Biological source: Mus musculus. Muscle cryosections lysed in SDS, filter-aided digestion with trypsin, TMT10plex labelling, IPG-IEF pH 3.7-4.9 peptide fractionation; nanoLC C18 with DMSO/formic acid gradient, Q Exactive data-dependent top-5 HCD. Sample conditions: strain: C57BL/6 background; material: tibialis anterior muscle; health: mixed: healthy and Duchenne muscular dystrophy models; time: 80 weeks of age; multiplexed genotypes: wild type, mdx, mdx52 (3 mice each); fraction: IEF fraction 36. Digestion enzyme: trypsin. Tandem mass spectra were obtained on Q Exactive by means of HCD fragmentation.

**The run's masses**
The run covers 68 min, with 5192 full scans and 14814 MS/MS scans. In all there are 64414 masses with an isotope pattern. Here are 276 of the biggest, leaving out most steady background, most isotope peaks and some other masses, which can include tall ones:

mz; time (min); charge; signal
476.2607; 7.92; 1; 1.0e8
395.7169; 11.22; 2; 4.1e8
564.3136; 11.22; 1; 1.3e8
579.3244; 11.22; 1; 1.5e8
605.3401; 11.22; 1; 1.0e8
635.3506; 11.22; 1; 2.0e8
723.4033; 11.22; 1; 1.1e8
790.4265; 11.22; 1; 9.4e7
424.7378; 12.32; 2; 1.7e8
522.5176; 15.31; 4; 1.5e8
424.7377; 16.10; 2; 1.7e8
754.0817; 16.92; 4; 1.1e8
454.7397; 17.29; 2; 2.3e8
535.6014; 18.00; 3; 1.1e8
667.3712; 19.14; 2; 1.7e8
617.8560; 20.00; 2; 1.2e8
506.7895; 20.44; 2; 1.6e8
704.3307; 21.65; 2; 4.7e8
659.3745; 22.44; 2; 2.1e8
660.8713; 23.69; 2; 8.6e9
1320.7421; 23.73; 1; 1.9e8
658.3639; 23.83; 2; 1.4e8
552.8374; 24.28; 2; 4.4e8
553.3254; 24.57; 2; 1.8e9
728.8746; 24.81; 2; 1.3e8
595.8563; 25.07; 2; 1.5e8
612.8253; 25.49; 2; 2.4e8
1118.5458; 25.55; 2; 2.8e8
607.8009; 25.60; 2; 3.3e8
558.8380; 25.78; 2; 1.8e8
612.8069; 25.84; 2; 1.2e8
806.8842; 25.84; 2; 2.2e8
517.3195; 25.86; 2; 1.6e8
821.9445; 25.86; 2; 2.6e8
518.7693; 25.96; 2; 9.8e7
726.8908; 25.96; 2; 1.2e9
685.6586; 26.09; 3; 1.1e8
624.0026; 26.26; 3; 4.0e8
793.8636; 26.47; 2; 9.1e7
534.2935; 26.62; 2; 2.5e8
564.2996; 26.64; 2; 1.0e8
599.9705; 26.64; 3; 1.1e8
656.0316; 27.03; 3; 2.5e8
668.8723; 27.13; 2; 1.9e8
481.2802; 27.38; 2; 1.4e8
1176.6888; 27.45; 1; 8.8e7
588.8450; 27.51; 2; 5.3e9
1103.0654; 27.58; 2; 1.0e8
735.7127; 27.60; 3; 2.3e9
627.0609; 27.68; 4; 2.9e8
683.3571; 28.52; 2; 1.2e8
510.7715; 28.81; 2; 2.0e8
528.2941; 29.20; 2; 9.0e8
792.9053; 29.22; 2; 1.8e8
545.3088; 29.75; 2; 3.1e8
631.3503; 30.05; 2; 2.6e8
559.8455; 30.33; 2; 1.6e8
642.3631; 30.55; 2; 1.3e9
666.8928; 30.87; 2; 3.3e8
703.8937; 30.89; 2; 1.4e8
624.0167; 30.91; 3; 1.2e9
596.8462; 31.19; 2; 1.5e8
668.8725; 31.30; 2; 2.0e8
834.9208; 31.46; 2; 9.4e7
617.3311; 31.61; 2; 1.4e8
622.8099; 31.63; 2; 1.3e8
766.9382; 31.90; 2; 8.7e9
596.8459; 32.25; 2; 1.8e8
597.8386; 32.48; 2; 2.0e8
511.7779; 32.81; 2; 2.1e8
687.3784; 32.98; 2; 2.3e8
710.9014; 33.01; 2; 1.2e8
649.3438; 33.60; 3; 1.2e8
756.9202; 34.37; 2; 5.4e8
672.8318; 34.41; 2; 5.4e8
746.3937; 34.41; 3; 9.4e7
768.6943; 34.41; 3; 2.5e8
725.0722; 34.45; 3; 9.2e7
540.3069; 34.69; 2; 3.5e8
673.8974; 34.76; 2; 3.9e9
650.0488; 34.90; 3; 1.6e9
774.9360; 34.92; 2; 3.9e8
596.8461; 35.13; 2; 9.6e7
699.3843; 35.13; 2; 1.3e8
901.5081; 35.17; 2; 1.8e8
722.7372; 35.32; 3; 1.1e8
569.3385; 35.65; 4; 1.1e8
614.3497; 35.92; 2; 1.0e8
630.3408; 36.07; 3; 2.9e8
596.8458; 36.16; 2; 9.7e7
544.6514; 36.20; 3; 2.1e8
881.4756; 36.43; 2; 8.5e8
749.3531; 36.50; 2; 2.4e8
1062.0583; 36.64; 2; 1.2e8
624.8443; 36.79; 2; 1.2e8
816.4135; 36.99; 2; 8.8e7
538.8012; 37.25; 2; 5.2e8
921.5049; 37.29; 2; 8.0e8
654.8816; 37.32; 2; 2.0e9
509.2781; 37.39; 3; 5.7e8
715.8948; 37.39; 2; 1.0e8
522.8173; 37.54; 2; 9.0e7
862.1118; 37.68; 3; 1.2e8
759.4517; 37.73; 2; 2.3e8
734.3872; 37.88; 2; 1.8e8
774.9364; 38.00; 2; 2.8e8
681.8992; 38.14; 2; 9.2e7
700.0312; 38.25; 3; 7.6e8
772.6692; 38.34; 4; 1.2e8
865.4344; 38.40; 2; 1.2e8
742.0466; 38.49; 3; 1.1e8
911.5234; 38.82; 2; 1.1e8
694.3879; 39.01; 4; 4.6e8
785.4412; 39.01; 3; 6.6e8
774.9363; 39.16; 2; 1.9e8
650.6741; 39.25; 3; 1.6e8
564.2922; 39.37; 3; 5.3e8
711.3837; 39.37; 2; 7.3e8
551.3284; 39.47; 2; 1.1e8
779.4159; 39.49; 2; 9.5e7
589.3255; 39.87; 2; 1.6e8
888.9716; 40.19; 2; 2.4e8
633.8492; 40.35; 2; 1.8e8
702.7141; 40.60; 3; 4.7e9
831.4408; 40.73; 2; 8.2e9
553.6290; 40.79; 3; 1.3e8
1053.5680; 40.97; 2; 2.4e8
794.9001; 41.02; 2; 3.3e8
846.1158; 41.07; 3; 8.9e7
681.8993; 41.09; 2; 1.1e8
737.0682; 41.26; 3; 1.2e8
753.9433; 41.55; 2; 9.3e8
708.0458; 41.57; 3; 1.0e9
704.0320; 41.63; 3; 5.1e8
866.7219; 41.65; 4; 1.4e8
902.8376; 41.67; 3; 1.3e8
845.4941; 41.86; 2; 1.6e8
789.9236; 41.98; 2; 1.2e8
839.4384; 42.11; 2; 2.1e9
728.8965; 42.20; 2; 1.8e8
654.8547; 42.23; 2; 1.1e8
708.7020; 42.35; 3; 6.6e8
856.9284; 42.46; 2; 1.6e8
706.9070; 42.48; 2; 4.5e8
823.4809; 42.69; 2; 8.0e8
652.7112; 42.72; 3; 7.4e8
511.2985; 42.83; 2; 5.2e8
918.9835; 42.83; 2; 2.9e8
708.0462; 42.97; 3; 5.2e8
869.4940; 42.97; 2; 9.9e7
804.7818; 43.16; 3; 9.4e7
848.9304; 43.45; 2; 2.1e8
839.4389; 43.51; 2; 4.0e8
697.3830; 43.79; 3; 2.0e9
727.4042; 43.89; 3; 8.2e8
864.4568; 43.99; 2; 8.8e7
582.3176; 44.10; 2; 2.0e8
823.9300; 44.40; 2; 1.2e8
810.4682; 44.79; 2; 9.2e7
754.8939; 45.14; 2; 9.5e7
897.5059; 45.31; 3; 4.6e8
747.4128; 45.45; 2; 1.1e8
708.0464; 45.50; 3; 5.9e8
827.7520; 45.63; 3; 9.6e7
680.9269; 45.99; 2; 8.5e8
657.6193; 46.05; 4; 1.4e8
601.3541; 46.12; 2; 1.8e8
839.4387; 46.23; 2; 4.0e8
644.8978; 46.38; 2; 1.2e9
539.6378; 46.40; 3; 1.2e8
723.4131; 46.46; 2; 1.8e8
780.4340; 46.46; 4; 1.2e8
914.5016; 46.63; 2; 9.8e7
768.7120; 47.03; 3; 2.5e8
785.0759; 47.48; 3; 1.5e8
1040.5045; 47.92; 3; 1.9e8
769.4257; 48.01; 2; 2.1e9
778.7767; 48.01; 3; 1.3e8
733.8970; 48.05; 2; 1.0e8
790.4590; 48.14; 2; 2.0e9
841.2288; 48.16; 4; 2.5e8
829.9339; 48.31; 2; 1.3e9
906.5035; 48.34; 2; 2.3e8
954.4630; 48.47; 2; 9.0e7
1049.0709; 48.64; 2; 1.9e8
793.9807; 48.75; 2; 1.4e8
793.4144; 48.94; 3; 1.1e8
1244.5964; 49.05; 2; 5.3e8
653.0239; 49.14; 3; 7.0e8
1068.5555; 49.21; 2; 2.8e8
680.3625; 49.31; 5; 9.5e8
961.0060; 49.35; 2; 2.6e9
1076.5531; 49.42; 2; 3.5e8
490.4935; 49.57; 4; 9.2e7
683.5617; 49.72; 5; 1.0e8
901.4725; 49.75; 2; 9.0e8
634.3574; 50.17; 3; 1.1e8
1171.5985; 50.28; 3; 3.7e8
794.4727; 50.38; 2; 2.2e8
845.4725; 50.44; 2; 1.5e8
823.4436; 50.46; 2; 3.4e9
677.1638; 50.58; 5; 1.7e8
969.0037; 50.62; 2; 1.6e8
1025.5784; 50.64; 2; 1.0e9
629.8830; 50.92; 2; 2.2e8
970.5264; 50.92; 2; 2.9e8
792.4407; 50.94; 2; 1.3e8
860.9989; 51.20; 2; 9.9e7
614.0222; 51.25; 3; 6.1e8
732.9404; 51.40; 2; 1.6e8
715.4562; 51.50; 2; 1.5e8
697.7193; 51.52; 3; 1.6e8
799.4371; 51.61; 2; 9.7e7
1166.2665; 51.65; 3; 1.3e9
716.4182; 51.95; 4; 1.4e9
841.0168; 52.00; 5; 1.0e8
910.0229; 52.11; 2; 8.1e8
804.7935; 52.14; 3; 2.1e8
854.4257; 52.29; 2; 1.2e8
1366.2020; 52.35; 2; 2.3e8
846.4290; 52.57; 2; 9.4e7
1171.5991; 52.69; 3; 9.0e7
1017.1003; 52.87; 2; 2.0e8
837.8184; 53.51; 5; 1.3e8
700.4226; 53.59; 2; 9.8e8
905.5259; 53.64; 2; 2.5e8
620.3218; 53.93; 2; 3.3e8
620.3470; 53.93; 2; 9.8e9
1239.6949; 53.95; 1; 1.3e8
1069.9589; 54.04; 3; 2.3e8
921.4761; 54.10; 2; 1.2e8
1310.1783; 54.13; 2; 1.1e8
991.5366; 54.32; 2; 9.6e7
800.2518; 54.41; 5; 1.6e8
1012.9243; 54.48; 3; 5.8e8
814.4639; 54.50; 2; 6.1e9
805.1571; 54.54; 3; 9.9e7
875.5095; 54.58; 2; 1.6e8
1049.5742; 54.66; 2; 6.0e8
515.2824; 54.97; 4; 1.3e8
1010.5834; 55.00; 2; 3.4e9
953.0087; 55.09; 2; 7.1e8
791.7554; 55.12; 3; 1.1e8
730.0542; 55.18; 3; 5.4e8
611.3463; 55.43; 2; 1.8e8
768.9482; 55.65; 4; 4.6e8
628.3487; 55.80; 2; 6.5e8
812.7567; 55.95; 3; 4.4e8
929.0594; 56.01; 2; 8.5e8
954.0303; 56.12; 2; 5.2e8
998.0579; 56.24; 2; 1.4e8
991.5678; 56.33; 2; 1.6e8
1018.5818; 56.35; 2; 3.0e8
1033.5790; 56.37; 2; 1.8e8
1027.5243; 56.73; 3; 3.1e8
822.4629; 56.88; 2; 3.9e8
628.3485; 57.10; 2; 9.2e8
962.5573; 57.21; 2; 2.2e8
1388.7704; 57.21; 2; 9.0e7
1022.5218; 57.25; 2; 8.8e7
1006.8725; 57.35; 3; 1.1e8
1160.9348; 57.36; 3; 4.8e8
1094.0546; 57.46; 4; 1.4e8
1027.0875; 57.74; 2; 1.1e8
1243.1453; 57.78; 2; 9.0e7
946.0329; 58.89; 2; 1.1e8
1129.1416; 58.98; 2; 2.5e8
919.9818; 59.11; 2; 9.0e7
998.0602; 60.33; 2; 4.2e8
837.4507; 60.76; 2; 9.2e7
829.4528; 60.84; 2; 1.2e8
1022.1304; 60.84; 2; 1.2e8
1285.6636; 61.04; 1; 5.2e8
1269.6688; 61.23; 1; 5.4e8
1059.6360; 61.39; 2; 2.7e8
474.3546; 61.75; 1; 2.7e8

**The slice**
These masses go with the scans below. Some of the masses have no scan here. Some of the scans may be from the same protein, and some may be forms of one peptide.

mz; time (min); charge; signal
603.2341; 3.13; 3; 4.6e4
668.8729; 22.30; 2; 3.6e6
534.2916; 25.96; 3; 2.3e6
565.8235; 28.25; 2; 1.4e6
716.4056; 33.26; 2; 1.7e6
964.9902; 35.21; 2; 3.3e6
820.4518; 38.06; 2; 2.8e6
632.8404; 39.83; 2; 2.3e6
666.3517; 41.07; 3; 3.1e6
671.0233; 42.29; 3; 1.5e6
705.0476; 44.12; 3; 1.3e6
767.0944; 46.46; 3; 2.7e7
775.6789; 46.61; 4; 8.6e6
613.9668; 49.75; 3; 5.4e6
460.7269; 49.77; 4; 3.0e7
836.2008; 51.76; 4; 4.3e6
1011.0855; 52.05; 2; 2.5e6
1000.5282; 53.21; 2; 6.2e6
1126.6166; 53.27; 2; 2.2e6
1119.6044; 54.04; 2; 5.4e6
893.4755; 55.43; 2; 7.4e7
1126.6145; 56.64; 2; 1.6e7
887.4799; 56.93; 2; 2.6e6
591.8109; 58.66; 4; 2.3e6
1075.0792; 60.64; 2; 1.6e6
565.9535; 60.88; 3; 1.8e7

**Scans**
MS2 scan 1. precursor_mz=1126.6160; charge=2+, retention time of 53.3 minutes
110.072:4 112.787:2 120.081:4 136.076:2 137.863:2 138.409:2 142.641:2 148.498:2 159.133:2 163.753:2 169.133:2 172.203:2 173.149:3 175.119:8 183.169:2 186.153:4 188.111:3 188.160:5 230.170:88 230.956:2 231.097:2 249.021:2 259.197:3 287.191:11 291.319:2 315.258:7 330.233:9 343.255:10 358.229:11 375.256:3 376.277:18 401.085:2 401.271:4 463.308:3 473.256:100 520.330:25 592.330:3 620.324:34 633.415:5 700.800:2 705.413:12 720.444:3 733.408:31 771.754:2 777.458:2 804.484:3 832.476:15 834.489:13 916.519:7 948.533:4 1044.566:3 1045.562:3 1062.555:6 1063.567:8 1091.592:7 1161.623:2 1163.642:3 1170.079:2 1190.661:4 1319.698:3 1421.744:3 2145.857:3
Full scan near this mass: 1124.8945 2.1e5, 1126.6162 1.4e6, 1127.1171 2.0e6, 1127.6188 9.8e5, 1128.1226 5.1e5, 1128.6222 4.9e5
Proposed peptide: [TMT6plex]-GADFLVTEVE[Methyl]NGGSLGSK[TMT6plex] - probable
Peak identities: 120.081 -> imm F | 230.170 -> intact tag | 231.097 -> internal TE | 259.197 -> a1 | 287.191 -> b1 | 330.233 -> a2 | 358.229 -> b2 | 376.277 -> y1 | 463.308 -> y2 | 473.256 -> b3 | 520.330 -> y3 | 592.330 -> a4 | 620.324 -> b4 | 633.415 -> y4 | 705.413 -> a5 | 720.444 -> y5 | 733.408 -> b5 | 777.458 -> y6 | 804.484 -> a6 | 832.476 -> b6 | 834.489 -> y7 | 948.533 -> y8 | 1044.566 -> b8-H2O | 1045.562 -> b8-H2O 13C | 1062.555 -> b8 | 1091.592 -> y9 | 1161.623 -> b9 | 1190.661 -> y10 | 1319.698 -> y11

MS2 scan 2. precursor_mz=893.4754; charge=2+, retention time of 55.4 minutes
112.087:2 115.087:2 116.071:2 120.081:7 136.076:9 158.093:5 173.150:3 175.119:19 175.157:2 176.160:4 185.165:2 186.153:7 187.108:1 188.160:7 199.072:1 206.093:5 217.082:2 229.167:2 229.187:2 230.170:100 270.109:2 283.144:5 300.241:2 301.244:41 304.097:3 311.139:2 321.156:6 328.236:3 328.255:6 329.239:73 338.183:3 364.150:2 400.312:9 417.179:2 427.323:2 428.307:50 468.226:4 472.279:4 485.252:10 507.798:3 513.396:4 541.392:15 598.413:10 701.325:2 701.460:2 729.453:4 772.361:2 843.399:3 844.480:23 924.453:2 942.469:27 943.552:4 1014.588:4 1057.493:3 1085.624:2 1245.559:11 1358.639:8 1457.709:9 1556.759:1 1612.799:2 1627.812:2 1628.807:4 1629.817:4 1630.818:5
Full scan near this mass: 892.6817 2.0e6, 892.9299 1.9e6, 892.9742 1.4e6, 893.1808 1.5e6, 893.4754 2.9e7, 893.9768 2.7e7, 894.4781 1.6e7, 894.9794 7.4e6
Proposed peptide: [TMT6plex]-VVIGMDVAASEFYR - secure
Peak identities: 112.087 -> imm R-NH3 | 120.081 -> imm F | 136.076 -> imm Y | 158.093 -> y1-NH3 | 175.119 -> y1 | 199.072 -> internal SE-H2O | 217.082 -> internal SE | 230.170 -> intact tag | 283.144 -> internal FY-CO | 301.244 -> a1 | 304.097 -> internal GMD | 311.139 -> internal FY | 321.156 -> y2-NH3 | 329.239 -> b1 | 338.183 -> y2 | 364.150 -> internal SEF | 400.312 -> a2 | 417.179 -> internal IGMD | 428.307 -> b2 | 468.226 -> y3-NH3 | 485.252 -> y3 | 513.396 -> a3 | 541.392 -> b3 | 598.413 -> b4 | 701.325 -> y5 | 701.460 -> a5 | 729.453 -> b5 | 772.361 -> y6 | 843.399 -> y7 | 844.480 -> b6 | 924.453 -> y8-H2O | 942.469 -> y8 | 943.552 -> b7 | 1014.588 -> b8 | 1057.493 -> y9 | 1085.624 -> b9 | 1245.559 -> y11 | 1358.639 -> y12 | 1457.709 -> y13

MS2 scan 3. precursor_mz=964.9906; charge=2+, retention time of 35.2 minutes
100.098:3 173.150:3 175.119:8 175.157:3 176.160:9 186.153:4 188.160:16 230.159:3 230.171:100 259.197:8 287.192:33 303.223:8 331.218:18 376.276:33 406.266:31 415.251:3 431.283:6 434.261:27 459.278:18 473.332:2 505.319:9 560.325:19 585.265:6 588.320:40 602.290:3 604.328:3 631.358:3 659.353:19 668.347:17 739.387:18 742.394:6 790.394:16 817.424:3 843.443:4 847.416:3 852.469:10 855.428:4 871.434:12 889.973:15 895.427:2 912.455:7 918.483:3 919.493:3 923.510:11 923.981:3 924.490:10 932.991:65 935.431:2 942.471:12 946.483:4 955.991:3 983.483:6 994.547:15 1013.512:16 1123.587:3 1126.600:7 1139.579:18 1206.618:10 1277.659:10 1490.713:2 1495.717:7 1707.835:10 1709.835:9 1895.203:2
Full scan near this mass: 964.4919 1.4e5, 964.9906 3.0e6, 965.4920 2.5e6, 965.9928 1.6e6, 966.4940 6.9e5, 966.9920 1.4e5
Proposed peptide: [TMT6plex]-TQEAM[Oxidation]EAALAM[Dioxidation]EK[TMT6plex] - probable
Peak identities: 230.171 -> intact tag | 303.223 -> a1 | 331.218 -> b1 | 376.276 -> y1 | 431.283 -> a2 | 459.278 -> b2 | 505.319 -> y2 | 560.325 -> a3 | 588.320 -> b3 | 631.358 -> a4 | 659.353 -> b4 | 668.347 -> y3 | 739.387 -> y4 | 742.394 -> b5-CH4SO | 852.469 -> y5 | 871.434 -> b6-CH4SO | 923.510 -> y6 | 932.991 -> prec-CH4SO++ | 935.431 -> b6 | 942.471 -> b7-CH4SO | 955.991 -> prec-H2O++ | 994.547 -> y7 | 1013.512 -> b8-CH4SO | 1123.587 -> y8 | 1126.600 -> b9-CH4SO | 1206.618 -> y9-CH4SO | 1277.659 -> y10-CH4SO

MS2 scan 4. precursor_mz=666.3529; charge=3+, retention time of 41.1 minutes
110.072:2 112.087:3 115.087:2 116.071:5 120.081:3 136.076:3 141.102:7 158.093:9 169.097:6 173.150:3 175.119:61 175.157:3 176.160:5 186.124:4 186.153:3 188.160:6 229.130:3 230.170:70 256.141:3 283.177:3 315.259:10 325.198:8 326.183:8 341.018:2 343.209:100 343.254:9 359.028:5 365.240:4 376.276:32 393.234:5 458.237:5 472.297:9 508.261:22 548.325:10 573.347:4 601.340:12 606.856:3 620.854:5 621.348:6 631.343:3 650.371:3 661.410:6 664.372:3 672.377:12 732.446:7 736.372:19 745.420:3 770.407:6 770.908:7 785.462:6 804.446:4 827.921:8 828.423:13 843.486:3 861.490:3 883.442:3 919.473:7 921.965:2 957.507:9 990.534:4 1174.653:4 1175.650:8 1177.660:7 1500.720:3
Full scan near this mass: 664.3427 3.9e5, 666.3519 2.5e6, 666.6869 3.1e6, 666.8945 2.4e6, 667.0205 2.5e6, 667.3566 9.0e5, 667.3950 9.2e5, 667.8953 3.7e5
Proposed peptide: [TMT6plex]-YDLDFK[TMT6plex]SPDDPAR - secure
Peak identities: 112.087 -> imm R-NH3 | 120.081 -> imm F | 136.076 -> imm Y | 141.102 -> internal PA-CO | 158.093 -> y1-NH3 | 169.097 -> internal PA | 175.119 -> y1 | 229.130 -> y2-NH3 | 230.170 -> intact tag | 325.198 -> y3-H2O | 326.183 -> y3-NH3 | 343.209 -> y3 | 365.240 -> a1 | 393.234 -> b1 | 458.237 -> y4 | 508.261 -> b2 | 620.854 -> b6++ | 621.348 -> b3 | 631.343 -> y9++ | 664.372 -> b7++ | 736.372 -> b4 | 770.407 -> b9++ | 770.908 -> b9++ 13C | 827.921 -> b10++ | 828.423 -> b10++ 13C | 883.442 -> b5
Probable second peptide in the scan: [TMT6plex]-IEEALGDK[TMT6plex]/2 at m/z 666.89, with 376.276 -> y1 | 472.297 -> b2 | 548.325 -> y3 | 601.340 -> b3 | 661.410 -> y4 | 672.377 -> b4 | 732.446 -> y5 | 785.462 -> b5 | 861.490 -> y6 | 957.507 -> b7 | 990.534 -> y7

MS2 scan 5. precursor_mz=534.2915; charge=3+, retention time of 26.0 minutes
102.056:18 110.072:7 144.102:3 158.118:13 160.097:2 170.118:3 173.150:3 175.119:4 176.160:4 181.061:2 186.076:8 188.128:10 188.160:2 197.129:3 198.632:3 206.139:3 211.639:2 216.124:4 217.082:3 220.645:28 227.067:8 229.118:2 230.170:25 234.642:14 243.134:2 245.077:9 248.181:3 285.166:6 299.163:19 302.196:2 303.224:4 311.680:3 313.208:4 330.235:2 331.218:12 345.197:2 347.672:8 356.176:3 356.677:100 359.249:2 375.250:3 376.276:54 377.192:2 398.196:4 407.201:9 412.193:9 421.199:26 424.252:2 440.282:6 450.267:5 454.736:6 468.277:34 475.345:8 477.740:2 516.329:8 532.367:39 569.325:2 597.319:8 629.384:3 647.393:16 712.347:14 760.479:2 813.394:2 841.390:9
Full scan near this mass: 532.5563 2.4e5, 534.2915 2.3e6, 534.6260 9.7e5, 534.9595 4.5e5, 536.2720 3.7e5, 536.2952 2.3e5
Proposed peptide: [TMT6plex]-THEDELDGVK[TMT6plex] - secure
Peak identities: 102.056 -> imm E | 110.072 -> imm H | 217.082 -> internal ED-CO | 227.067 -> internal ED-H2O | 229.118 -> internal LD | 230.170 -> intact tag | 234.642 -> b2++ | 243.134 -> internal EL | 245.077 -> internal ED | 299.163 -> b3++ | 303.224 -> a1 | 331.218 -> b1 | 347.672 -> b4-H2O++ | 356.677 -> b4++ | 359.249 -> y1-NH3 | 376.276 -> y1 | 412.193 -> b5-H2O++ | 421.199 -> b5++ | 440.282 -> a2 | 450.267 -> b2-H2O | 468.277 -> b2 | 475.345 -> y2 | 477.740 -> b6++ | 532.367 -> y3 | 569.325 -> a3 | 597.319 -> b3 | 629.384 -> y4-H2O | 647.393 -> y4 | 712.347 -> b4 | 760.479 -> y5 | 813.394 -> a5 | 841.390 -> b5

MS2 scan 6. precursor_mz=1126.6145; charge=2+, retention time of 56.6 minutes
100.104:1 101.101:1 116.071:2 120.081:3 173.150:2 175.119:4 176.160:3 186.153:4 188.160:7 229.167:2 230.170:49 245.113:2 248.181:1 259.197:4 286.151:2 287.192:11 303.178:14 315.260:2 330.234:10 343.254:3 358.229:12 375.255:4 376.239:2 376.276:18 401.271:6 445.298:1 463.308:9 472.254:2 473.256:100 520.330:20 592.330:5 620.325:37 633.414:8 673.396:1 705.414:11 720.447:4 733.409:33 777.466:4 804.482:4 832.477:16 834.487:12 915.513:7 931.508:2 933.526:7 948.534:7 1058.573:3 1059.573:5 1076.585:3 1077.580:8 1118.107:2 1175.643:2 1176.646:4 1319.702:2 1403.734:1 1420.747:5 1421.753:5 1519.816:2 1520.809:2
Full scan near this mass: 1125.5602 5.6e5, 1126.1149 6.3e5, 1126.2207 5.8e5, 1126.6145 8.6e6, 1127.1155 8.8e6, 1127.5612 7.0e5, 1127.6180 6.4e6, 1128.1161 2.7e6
The same precursor as scan 1, but 3 min later. A modification may sit on another residue here, which would move the fragments between the two sites. Recurring here: that scan's y2, y3, y4, y5, y6, y7, y8 and y11.
Proposed peptide: [TMT6plex]-GADFLVTE[Methyl]VENGGSLGSK[TMT6plex] - probable
Peak identities: 120.081 -> imm F | 230.170 -> intact tag | 245.113 -> internal TE[Methyl] | 259.197 -> a1 | 287.192 -> b1 | 330.234 -> a2 | 358.229 -> b2 | 376.276 -> y1 | 445.298 -> y2-H2O | 463.308 -> y2 | 473.256 -> b3 | 520.330 -> y3 | 592.330 -> a4 | 620.325 -> b4 | 633.414 -> y4 | 705.414 -> a5 | 720.447 -> y5 | 733.409 -> b5 | 777.466 -> y6 | 804.482 -> a6 | 832.477 -> b6 | 834.487 -> y7 | 915.513 -> b7-H2O | 931.508 -> y8-NH3 | 933.526 -> b7 | 948.534 -> y8 | 1058.573 -> b8-H2O | 1059.573 -> y9-H2O | 1076.585 -> b8 | 1077.580 -> y9 | 1118.107 -> prec-NH3++ | 1175.643 -> b9 | 1176.646 -> y10 | 1319.702 -> y11 | 1403.734 -> y12-NH3 | 1420.747 -> y12 | 1421.753 -> y12 13C | 1519.816 -> y13 | 1520.809 -> y13 13C

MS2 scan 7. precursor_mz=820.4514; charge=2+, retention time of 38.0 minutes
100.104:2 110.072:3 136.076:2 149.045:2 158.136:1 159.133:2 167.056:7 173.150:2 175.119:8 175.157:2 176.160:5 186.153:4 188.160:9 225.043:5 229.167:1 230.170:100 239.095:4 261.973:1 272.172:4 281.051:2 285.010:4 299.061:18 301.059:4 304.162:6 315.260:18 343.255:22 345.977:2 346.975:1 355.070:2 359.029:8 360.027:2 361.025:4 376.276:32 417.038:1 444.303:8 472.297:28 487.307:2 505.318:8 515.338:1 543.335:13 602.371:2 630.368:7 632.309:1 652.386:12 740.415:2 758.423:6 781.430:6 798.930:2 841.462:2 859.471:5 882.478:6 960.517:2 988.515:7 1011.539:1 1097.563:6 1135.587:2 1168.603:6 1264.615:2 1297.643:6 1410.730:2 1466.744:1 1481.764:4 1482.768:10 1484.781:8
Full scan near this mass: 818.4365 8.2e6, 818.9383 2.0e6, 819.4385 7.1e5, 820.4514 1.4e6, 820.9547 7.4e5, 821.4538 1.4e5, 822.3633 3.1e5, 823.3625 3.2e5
Proposed peptide: [TMT6plex]-IEASQTEFEK[TMT6plex] - secure
Peak identities: 230.170 -> intact tag | 315.260 -> a1 | 343.255 -> b1 | 376.276 -> y1 | 444.303 -> a2 | 472.297 -> b2 | 487.307 -> y2-H2O | 505.318 -> y2 | 515.338 -> a3 | 543.335 -> b3 | 602.371 -> a4 | 630.368 -> b4 | 652.386 -> y3 | 740.415 -> b5-H2O | 758.423 -> b5 | 781.430 -> y4 | 841.462 -> b6-H2O | 859.471 -> b6 | 882.478 -> y5 | 960.517 -> a7 | 988.515 -> b7 | 1097.563 -> y7 | 1135.587 -> b8 | 1168.603 -> y8 | 1264.615 -> b9 | 1297.643 -> y9

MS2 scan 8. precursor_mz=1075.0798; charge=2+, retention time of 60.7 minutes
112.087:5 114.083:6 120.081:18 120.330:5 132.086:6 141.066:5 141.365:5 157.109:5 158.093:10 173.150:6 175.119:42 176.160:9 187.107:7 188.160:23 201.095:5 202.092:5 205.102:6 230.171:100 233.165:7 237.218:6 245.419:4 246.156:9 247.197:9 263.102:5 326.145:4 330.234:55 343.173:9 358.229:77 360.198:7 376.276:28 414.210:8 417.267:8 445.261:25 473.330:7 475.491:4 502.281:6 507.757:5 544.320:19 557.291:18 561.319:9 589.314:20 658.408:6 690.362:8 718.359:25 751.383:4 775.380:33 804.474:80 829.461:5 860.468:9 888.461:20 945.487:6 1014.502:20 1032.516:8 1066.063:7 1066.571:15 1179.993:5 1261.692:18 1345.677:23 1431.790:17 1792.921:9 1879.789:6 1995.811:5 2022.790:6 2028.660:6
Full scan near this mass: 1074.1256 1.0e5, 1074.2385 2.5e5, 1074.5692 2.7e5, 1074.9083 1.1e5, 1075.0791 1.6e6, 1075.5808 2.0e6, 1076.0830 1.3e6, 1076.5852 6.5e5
Proposed peptide: [TMT6plex]-QSGSEGLGSVVDFLLANAR - secure
Peak identities: 112.087 -> imm R-NH3 | 120.081 -> imm F | 157.109 -> y1-H2O | 158.093 -> y1-NH3 | 175.119 -> y1 | 187.107 -> internal SV | 230.171 -> intact tag | 246.156 -> y2 | 263.102 -> internal DF | 330.234 -> a1 | 343.173 -> y3-NH3 | 358.229 -> b1 | 360.198 -> y3 | 414.210 -> y4-NH3 | 417.267 -> a2 | 445.261 -> b2 | 502.281 -> b3 | 544.320 -> y5 | 561.319 -> a4 | 589.314 -> b4 | 690.362 -> a5 | 718.359 -> b5 | 775.380 -> b6 | 804.474 -> y7 | 860.468 -> a7 | 888.461 -> b7 | 945.487 -> b8 | 1014.502 -> b9-H2O | 1032.516 -> b9 | 1066.063 -> prec-H2O++ | 1066.571 -> prec-NH3++ | 1261.692 -> y12 | 1345.677 -> b12 | 1431.790 -> y14

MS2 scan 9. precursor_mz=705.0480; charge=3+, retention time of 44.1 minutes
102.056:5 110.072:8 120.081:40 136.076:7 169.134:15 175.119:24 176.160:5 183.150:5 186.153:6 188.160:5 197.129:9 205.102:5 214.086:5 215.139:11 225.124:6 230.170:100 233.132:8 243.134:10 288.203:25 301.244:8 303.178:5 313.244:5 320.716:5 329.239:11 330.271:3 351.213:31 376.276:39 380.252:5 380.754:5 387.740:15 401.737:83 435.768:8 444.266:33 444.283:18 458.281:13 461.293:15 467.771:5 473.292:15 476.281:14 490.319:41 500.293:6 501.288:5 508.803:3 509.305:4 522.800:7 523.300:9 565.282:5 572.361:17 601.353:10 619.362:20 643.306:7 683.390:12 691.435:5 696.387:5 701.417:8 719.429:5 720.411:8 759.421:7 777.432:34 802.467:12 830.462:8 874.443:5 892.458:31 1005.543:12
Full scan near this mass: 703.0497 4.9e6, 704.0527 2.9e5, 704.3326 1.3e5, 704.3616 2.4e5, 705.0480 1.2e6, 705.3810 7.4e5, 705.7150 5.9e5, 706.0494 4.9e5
Proposed peptide: VDK[TMT6plex]FM[Oxidation]IELDGTENK[TMT6plex] - secure
Peak identities: 102.056 -> imm E | 120.081 -> imm F | 230.170 -> intact tag | 351.213 -> b4-H2O++ | 376.276 -> y1 | 473.292 -> y2-NH3 | 490.319 -> y2 | 572.361 -> b3 | 601.353 -> y3-H2O | 619.362 -> y3 | 691.435 -> a4 | 701.417 -> b4-H2O | 719.429 -> b4 | 720.411 -> y4 | 759.421 -> y5-H2O | 777.432 -> y5 | 802.467 -> b5-CH4SO | 874.443 -> y6-H2O | 892.458 -> y6 | 1005.543 -> y7

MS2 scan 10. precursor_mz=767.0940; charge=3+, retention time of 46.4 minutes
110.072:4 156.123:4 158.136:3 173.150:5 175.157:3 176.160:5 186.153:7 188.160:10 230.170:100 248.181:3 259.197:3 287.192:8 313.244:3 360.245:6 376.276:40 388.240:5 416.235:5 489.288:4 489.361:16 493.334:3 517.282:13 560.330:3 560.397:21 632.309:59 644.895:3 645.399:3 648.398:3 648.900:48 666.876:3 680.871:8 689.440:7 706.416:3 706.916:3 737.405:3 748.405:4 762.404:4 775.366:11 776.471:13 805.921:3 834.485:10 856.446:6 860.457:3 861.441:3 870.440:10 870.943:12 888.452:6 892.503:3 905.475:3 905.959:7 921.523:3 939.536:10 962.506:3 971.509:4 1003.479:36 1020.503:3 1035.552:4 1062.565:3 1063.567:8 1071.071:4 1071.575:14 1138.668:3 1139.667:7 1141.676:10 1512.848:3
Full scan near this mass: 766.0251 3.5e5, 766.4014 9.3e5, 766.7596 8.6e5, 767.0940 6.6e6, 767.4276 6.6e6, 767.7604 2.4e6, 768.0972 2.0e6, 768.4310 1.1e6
Proposed peptide: [TMT6plex]-GTEDE[Methyl]LDK[TMT6plex]YSEALK[TMT6plex] - probable
Peak identities: 230.170 -> intact tag | 259.197 -> a1 | 287.192 -> b1 | 360.245 -> a2 | 376.276 -> y1 | 388.240 -> b2 | 489.288 -> a3 | 489.361 -> y2 | 517.282 -> b3 | 560.397 -> y3 | 632.309 -> b4 | 648.900 -> y7++ | 680.871 -> b8++ | 689.440 -> y4 | 706.416 -> y8++ | 706.916 -> y8++ 13C | 737.405 -> internal K[TMT6plex]YSE | 762.404 -> b9++ | 775.366 -> b5 | 776.471 -> y5 | 805.921 -> b10++ | 834.485 -> y10++ | 860.457 -> a6 | 861.441 -> b11-H2O++ | 870.440 -> b11++ | 870.943 -> b11++ 13C | 888.452 -> b6 | 905.959 -> b12++ | 921.523 -> y6-H2O | 939.536 -> y6 | 962.506 -> b13++ | 1003.479 -> b7

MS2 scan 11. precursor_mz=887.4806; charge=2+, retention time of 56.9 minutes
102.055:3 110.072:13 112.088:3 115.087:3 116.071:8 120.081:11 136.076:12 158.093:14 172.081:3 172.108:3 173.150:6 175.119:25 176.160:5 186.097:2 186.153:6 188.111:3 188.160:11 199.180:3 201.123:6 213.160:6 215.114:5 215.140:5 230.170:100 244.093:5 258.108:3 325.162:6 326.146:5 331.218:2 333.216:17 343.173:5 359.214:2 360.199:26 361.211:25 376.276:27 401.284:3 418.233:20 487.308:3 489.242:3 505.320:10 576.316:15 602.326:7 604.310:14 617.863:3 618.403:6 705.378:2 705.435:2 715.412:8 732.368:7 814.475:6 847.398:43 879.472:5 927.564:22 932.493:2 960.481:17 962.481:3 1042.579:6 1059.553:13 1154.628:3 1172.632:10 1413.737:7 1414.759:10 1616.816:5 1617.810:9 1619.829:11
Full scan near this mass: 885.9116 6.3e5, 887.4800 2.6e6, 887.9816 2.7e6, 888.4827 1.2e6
Proposed peptide: [TMT6plex]-MGWQDIVLLEQGR - secure
Peak identities: 102.055 -> imm E | 112.088 -> imm R-NH3 | 158.093 -> y1-NH3 | 175.119 -> y1 | 213.160 -> internal IV | 215.114 -> y2-NH3 | 230.170 -> intact tag | 244.093 -> internal QD | 258.108 -> internal EQ | 333.216 -> a1 | 343.173 -> y3-NH3 | 360.199 -> y3 | 361.211 -> b1 | 418.233 -> b2 | 489.242 -> y4 | 576.316 -> a3 | 602.326 -> y5 | 604.310 -> b3 | 715.412 -> y6 | 732.368 -> b4 | 814.475 -> y7 | 847.398 -> b5 | 927.564 -> y8 | 932.493 -> a6 | 960.481 -> b6 | 1059.553 -> b7 | 1154.628 -> b8-H2O | 1172.632 -> b8 | 1413.737 -> y12 | 1414.759 -> b10

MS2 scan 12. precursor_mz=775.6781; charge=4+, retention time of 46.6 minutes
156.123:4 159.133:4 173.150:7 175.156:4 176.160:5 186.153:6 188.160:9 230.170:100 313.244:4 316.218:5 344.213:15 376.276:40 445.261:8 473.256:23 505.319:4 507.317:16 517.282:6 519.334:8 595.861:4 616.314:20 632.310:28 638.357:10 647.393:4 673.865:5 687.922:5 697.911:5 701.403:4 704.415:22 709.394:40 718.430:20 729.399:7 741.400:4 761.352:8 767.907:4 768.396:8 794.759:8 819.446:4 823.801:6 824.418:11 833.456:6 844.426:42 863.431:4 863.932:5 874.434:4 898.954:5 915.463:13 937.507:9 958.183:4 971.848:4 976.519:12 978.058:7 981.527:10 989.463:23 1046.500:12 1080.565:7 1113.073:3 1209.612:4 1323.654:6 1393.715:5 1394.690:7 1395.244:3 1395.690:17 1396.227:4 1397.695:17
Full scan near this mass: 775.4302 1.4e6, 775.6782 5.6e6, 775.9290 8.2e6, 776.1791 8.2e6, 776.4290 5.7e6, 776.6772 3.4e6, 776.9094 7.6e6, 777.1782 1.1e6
Compared with scan 10, this peptide measures about 800.42 Da heavier. Shared peaks include scan 10's b3, b4 and y1.
Proposed peptide: [TMT6plex]-GTEDELDK[TMT6plex]YSEALK[TMT6plex]DAQE[Methyl]K[TMT6plex] - probable
Peak identities: 230.170 -> intact tag | 376.276 -> y1 | 517.282 -> b3 | 519.334 -> y2 | 595.861 -> y6++ | 632.310 -> b4 | 647.393 -> y3 | 673.865 -> b8++ | 687.922 -> y8++ | 701.403 -> y4-NH3 | 704.415 -> y12+++ | 718.430 -> y4 | 761.352 -> b5 | 794.759 -> b15+++ | 833.456 -> y5 | 863.431 -> b11++ | 863.932 -> b11++ 13C | 874.434 -> b6 | 898.954 -> b12++ | 989.463 -> b7

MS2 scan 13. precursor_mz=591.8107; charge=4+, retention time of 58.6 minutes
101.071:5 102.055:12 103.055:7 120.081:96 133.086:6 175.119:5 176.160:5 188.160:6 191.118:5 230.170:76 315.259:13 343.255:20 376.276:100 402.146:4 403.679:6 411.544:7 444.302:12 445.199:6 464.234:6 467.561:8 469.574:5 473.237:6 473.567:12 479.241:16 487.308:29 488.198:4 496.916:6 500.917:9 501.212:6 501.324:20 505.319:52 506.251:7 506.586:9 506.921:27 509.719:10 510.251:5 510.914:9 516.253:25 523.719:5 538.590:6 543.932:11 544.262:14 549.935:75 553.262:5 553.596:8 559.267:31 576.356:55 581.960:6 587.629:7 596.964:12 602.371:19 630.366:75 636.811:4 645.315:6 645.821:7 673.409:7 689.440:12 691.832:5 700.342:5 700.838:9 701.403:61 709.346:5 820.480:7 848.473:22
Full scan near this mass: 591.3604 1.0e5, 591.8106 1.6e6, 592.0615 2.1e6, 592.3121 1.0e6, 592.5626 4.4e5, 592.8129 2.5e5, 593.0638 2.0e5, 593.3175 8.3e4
Proposed peptide: [TMT6plex]-ITGEAFVQFASQELAEK[TMT6plex] with a calcium ion in place of two protons (+37.947 Da); the site is not settled - probable
Peak identities: 101.071 -> imm Q | 102.055 -> imm E | 120.081 -> imm F | 230.170 -> intact tag | 315.259 -> a1 | 343.255 -> b1 | 376.276 -> y1 | 444.302 -> b2 | 487.308 -> y2-H2O | 501.324 -> b3 | 505.319 -> y2 | 506.251 -> y16++++ | 576.356 -> y3 | 602.371 -> a4 | 630.366 -> b4 | 645.315 -> y9++ | 645.821 -> y9++ 13C | 673.409 -> a5 | 689.440 -> y4 | 700.342 -> y10-H2O++ | 700.838 -> y10-NH3++ | 701.403 -> b5 | 709.346 -> y10++ | 820.480 -> a6 | 848.473 -> b6

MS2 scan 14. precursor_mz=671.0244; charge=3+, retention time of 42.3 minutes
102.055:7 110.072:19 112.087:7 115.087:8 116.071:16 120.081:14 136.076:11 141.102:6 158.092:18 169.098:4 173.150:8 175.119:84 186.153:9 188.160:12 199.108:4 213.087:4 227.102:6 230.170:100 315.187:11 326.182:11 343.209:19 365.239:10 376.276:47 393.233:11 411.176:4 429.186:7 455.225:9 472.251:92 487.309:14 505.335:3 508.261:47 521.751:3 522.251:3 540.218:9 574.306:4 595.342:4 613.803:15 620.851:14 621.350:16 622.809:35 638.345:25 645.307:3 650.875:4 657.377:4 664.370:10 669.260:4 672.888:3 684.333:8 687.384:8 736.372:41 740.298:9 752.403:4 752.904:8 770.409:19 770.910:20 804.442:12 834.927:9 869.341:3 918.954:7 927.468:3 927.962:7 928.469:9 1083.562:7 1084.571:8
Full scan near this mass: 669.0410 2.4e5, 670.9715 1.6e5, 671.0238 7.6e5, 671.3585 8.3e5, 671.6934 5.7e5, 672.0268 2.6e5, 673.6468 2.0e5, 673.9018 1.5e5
Proposed peptide: unidentified

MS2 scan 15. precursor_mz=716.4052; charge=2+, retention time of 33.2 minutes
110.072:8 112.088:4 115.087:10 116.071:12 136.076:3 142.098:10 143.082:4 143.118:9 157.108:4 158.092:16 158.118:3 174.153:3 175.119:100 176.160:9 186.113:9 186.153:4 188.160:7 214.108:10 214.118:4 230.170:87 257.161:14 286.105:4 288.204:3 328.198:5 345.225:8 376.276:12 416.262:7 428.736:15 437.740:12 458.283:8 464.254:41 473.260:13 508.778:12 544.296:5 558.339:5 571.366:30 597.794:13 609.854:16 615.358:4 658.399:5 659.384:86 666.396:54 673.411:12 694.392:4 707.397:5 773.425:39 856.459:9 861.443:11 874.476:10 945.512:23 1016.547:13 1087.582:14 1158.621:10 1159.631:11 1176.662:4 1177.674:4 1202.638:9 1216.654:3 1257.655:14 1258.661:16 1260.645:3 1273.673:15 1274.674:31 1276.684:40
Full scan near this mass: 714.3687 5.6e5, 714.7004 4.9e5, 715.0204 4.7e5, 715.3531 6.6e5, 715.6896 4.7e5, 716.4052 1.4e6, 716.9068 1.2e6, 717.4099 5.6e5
Proposed peptide: [TMT6plex]-LK[Succinyl]SDTAAAAVR - probable
Peak identities: 112.088 -> imm R-NH3 | 115.087 -> internal AA-CO | 143.082 -> internal AA | 157.108 -> y1-H2O | 158.092 -> y1-NH3 | 175.119 -> y1 | 214.118 -> internal AAA | 230.170 -> intact tag | 257.161 -> y2-NH3 | 328.198 -> y3-NH3 | 345.225 -> y3 | 416.262 -> y4 | 428.736 -> b5-H2O++ | 437.740 -> b5++ | 464.254 -> b6-H2O++ | 473.260 -> b6++ | 508.778 -> b7++ | 544.296 -> b8++ | 558.339 -> y6 | 571.366 -> b2 | 658.399 -> b3 | 659.384 -> y7 | 707.397 -> prec-H2O++ | 773.425 -> b4 | 856.459 -> b5-H2O | 861.443 -> y9 | 874.476 -> b5 | 945.512 -> b6 | 1016.547 -> b7 | 1087.582 -> b8 | 1158.621 -> b9 | 1159.631 -> b9 13C

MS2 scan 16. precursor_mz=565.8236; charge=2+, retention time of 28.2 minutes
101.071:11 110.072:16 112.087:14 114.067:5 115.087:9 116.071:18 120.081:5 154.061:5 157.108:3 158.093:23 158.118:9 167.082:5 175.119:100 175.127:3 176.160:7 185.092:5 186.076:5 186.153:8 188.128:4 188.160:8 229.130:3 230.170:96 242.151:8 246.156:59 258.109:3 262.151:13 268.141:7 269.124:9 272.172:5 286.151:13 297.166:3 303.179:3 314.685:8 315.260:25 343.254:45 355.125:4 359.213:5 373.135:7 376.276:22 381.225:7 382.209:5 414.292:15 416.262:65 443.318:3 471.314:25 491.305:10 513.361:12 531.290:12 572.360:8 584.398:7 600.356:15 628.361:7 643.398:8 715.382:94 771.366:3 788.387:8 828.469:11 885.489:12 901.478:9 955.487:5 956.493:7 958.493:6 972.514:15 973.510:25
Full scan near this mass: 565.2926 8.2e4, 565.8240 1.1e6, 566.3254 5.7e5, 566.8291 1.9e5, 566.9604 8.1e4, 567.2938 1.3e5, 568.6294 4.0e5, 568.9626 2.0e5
Proposed peptide: [TMT6plex]-LQEDLQR - probable
Peak identities: 101.071 -> imm Q | 112.087 -> imm R-NH3 | 157.108 -> y1-H2O | 158.093 -> y1-NH3 | 175.119 -> y1 | 230.170 -> intact tag | 242.151 -> internal LQ | 258.109 -> internal QE | 286.151 -> y2-NH3 | 303.179 -> y2 | 315.260 -> a1 | 343.254 -> b1 | 355.125 -> internal QED-H2O | 373.135 -> internal QED | 416.262 -> y3 | 443.318 -> a2 | 471.314 -> b2 | 531.290 -> y4 | 572.360 -> a3 | 600.356 -> b3 | 715.382 -> b4 | 771.366 -> y6-NH3 | 788.387 -> y6 | 828.469 -> b5

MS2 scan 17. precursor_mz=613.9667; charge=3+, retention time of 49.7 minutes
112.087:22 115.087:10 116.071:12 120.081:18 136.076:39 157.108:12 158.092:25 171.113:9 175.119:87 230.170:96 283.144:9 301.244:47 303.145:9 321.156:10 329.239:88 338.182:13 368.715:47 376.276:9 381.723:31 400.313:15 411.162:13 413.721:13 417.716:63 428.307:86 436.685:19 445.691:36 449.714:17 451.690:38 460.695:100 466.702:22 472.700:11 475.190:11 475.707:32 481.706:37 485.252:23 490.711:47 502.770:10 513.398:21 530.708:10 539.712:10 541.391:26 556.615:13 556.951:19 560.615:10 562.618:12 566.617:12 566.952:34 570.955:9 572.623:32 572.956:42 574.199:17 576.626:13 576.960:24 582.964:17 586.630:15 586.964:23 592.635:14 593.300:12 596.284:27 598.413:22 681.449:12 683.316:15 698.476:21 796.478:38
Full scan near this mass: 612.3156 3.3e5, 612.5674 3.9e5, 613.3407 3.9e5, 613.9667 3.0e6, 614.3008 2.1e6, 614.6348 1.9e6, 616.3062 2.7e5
Relative to scan 2, the neutral mass is about 53.94 Da heavier. Recurring here: that scan's b1, b2, b3, b4, y1, y2 and y3.
Proposed peptide: [TMT6plex]-VVIGM[Oxidation]DVAASEFYR plus a calcium ion in place of two protons (+37.947 Da), site not determined - probable
Peak identities: 112.087 -> imm R-NH3 | 120.081 -> imm F | 136.076 -> imm Y | 157.108 -> y1-H2O | 158.092 -> y1-NH3 | 175.119 -> y1 | 230.170 -> intact tag | 301.244 -> a1 | 321.156 -> y2-NH3 | 329.239 -> b1 | 338.182 -> y2 | 400.313 -> a2 | 428.307 -> b2 | 481.706 -> y8-H2O++ | 485.252 -> y3 | 490.711 -> y8++ | 513.398 -> a3 | 539.712 -> y9-NH3++ | 541.391 -> b3 | 592.635 -> prec-CH4SO+++ | 598.413 -> b4 | 681.449 -> b5-CH4SO | 796.478 -> b6-CH4SO

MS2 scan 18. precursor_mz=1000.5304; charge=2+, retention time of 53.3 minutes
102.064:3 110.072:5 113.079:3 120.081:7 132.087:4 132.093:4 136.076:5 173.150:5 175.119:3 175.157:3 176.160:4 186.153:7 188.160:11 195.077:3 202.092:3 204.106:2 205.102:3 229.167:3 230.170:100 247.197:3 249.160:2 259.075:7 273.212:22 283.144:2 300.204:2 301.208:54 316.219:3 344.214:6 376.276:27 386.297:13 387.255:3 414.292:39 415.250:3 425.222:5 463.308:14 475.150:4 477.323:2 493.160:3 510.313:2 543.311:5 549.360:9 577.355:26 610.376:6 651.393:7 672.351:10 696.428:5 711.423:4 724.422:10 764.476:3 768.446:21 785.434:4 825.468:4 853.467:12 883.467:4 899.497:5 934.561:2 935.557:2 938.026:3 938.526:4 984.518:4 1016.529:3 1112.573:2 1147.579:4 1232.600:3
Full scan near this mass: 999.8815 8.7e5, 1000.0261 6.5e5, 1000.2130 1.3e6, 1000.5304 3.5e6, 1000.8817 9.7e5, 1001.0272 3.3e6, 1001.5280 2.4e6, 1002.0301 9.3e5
Proposed peptide: [TMT6plex]-ALYFEYTDGTFSK[TMT6plex] - secure
Peak identities: 120.081 -> imm F | 136.076 -> imm Y | 230.170 -> intact tag | 273.212 -> a1 | 301.208 -> b1 | 376.276 -> y1 | 386.297 -> a2 | 414.292 -> b2 | 463.308 -> y2 | 549.360 -> a3 | 577.355 -> b3 | 610.376 -> y3 | 696.428 -> a4 | 711.423 -> y4 | 724.422 -> b4 | 768.446 -> y5 | 825.468 -> a5 | 853.467 -> b5 | 883.467 -> y6 | 984.518 -> y7 | 1016.529 -> b6 | 1147.579 -> y8 | 1232.600 -> b8

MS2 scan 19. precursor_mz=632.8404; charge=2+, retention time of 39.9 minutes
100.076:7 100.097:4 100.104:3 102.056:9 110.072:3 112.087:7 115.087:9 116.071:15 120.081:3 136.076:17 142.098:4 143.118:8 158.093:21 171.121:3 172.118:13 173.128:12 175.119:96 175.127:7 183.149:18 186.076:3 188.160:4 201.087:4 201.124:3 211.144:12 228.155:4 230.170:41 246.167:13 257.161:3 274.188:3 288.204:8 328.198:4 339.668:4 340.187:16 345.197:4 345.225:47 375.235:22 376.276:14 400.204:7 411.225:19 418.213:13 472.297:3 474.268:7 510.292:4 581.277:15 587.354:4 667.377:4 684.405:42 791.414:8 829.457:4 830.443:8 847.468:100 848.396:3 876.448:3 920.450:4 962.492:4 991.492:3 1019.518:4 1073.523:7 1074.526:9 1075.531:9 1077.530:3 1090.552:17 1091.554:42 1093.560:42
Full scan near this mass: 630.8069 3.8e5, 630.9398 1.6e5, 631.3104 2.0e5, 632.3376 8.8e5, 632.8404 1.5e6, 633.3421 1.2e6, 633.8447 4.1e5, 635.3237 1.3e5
Proposed peptide: no reliable match

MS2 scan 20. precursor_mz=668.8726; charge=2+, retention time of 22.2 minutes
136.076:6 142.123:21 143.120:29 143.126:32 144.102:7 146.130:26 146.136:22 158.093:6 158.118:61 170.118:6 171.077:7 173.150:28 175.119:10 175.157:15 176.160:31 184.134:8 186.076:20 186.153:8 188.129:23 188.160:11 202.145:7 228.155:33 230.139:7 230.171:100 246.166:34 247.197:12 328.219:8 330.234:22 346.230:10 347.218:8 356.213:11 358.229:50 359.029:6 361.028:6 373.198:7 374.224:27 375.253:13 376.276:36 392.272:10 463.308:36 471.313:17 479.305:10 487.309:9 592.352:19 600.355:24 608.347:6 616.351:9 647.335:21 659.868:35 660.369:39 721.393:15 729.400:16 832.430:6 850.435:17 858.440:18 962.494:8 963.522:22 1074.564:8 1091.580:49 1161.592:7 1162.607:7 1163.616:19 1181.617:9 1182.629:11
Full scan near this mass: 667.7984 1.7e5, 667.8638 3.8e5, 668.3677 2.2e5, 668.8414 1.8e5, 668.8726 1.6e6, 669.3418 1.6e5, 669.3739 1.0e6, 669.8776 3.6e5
Proposed peptide: [TMT6plex]-GSIESEEK[TMT6plex] - favoured
Peak identities: 230.171 -> intact tag | 346.230 -> a2 | 356.213 -> b2-H2O | 374.224 -> b2 | 376.276 -> y1 | 487.309 -> b3 | 616.351 -> b4 | 659.868 -> prec-H2O++ | 660.369 -> prec-H2O++ 13C | 721.393 -> y4 | 832.430 -> b6 | 850.435 -> y5 | 963.522 -> y6

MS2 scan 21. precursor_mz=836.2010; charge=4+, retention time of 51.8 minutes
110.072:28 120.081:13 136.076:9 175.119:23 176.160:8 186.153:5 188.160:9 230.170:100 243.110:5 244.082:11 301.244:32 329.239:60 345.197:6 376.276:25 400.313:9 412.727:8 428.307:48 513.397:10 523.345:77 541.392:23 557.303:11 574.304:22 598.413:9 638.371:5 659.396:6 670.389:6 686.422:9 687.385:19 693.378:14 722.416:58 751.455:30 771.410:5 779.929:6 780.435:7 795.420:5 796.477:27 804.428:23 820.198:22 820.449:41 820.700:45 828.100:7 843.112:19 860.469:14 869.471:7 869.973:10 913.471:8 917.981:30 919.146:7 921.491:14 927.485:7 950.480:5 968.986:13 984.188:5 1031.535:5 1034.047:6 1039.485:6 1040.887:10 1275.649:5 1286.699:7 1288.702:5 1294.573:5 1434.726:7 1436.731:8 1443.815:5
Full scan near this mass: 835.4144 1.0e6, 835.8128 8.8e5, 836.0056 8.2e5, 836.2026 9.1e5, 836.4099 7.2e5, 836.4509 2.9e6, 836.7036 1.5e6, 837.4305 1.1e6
Compared with scan 17, this peptide measures about 1501.90 Da heavier. Recurring here: scan 17's b1, b2, b3 and b4.
Proposed peptide: [TMT6plex]-VVIGM[Oxidation]DVAASEFYRN[Deamidated]GK[TMT6plex]YDLDFK[TMT6plex] - secure
Peak identities: 120.081 -> imm F | 136.076 -> imm Y | 230.170 -> intact tag | 301.244 -> a1 | 329.239 -> b1 | 376.276 -> y1 | 400.313 -> a2 | 428.307 -> b2 | 513.397 -> a3 | 523.345 -> y2 | 541.392 -> b3 | 598.413 -> b4 | 638.371 -> y3 | 693.378 -> internal N[Deamidated]GK[TMT6plex]Y | 722.416 -> y8++ | 751.455 -> y4 | 771.410 -> y15+++ | 779.929 -> y9++ | 780.435 -> y9++ 13C | 796.477 -> b6-CH4SO | 820.198 -> prec-CH4SO++++ | 820.449 -> prec-CH4SO++++ 13C | 820.700 -> prec-CH4SO++++ 13C2 | 828.100 -> y17+++ | 860.469 -> b6 | 1443.815 -> y8

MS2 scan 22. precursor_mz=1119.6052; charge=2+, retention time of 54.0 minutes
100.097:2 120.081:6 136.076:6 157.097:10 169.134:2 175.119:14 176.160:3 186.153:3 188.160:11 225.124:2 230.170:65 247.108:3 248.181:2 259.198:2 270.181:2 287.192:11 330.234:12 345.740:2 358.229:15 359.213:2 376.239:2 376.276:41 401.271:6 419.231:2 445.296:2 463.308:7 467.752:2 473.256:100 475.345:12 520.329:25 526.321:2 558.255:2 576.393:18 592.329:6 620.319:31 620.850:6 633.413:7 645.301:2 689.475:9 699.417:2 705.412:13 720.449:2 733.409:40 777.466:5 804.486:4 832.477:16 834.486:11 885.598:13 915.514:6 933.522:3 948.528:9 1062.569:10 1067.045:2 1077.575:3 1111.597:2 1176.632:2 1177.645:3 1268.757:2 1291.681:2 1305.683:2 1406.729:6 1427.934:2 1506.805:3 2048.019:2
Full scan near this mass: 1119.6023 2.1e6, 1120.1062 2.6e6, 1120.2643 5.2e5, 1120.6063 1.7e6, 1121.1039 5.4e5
Relative to scan 6, this peptide measures about 14.02 Da lighter. The peaks in common include that scan's y3, y4, y5, y6, y7, y8, y9 and y10. Moved by the same mass: scan 6's b8 to 1062.569, y11 to 1305.683, y12 to 1406.729.
Proposed peptide: [TMT6plex]-GADFLVTEVENGGSLGSK[TMT6plex] - secure
Peak identities: 120.081 -> imm F | 230.170 -> intact tag | 259.198 -> a1 | 287.192 -> b1 | 330.234 -> a2 | 358.229 -> b2 | 376.276 -> y1 | 445.296 -> y2-H2O | 463.308 -> y2 | 473.256 -> b3 | 520.329 -> y3 | 592.329 -> a4 | 620.319 -> b4 | 633.413 -> y4 | 705.412 -> a5 | 720.449 -> y5 | 733.409 -> b5 | 777.466 -> y6 | 804.486 -> a6 | 832.477 -> b6 | 834.486 -> y7 | 915.514 -> b7-H2O | 933.522 -> b7 | 948.528 -> y8 | 1062.569 -> b8 | 1077.575 -> y9 | 1176.632 -> y10 | 1177.645 -> y10 13C | 1305.683 -> y11 | 1406.729 -> y12

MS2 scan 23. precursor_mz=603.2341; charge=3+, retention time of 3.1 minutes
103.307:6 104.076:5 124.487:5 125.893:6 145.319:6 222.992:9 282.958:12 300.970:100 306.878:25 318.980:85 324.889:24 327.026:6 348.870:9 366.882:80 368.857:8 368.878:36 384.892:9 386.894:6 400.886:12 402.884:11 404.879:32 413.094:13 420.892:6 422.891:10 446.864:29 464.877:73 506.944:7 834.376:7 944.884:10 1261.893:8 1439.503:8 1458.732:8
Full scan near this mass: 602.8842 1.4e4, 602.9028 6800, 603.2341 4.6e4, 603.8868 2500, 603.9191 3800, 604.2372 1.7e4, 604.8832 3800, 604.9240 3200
Proposed peptide: not identified

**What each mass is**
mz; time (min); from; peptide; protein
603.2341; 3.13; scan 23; unknown; -
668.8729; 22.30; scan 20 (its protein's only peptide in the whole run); [TMT6plex]-GSIESEEK[TMT6plex] (uncertain); Ate1, if the peptide is right (rests on one peptide)
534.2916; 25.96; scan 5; [TMT6plex]-THEDELDGVK[TMT6plex]; Ccpg1
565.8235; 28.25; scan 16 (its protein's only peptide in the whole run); [TMT6plex]-LQEDLQR; Sipa1 (rests on one peptide)
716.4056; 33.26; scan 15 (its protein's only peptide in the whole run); [TMT6plex]-LK[Succinyl]SDTAAAAVR; Uba1 (rests on one peptide)
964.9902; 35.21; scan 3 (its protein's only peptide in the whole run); [TMT6plex]-TQEAM[Oxidation]EAALAM[Dioxidation]EK[TMT6plex]; Ftl1 (rests on one peptide)
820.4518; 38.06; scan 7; [TMT6plex]-IEASQTEFEK[TMT6plex]; Sec31a
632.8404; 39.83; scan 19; unknown; -
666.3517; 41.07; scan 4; [TMT6plex]-YDLDFK[TMT6plex]SPDDPAR; Eno3
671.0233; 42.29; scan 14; unknown; -
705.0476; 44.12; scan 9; VDK[TMT6plex]FM[Oxidation]IELDGTENK[TMT6plex]; Eno3
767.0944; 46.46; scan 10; [TMT6plex]-GTEDE[Methyl]LDK[TMT6plex]YSEALK[TMT6plex]; Tpm1 (or a close relative)
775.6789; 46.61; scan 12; [TMT6plex]-GTEDELDK[TMT6plex]YSEALK[TMT6plex]DAQE[Methyl]K[TMT6plex]; Tpm1 (or a close relative)
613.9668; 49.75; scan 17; [TMT6plex]-VVIGM[Oxidation]DVAASEFYR plus a calcium ion in place of two protons (+37.947 Da), site not determined; Eno3 (or a close relative)
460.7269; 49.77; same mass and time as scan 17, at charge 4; [TMT6plex]-VVIGM[Oxidation]DVAASEFYR plus a calcium ion in place of two protons (+37.947 Da), site not determined; Eno3 (or a close relative)
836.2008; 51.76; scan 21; [TMT6plex]-VVIGM[Oxidation]DVAASEFYRN[Deamidated]GK[TMT6plex]YDLDFK[TMT6plex]; Eno3
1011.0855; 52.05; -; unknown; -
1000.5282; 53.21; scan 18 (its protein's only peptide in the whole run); [TMT6plex]-ALYFEYTDGTFSK[TMT6plex]; Cp (rests on one peptide)
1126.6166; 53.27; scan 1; [TMT6plex]-GADFLVTEVE[Methyl]NGGSLGSK[TMT6plex]; Pkm
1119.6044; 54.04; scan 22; [TMT6plex]-GADFLVTEVENGGSLGSK[TMT6plex]; Pkm
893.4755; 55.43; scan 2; [TMT6plex]-VVIGMDVAASEFYR; Eno3 (or a close relative)
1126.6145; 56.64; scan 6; [TMT6plex]-GADFLVTE[Methyl]VENGGSLGSK[TMT6plex]; Pkm
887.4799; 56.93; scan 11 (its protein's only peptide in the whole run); [TMT6plex]-MGWQDIVLLEQGR; Pdpr (rests on one peptide)
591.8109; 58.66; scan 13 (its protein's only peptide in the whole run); [TMT6plex]-ITGEAFVQFASQELAEK[TMT6plex] + a calcium ion in place of two protons (+37.947 Da) (site open); Hnrnpf (rests on one peptide)
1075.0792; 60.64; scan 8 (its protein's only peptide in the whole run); [TMT6plex]-QSGSEGLGSVVDFLLANAR; Mief2 (rests on one peptide)
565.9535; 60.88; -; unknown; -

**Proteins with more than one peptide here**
- Scans 2, 4, 9, 17 and 21: 4 peptides of Beta-enolase (Eno3, P21550). These scans cover residues 90-103 and 240-269 of its 434 residues. 1 of the peptides could also come from a close relative.
- Scans 10 and 12: 2 peptides of Tropomyosin alpha-1 chain (Tpm1, P58771). These scans cover residues 52-70 of its 284 residues. Each could also come from a close relative.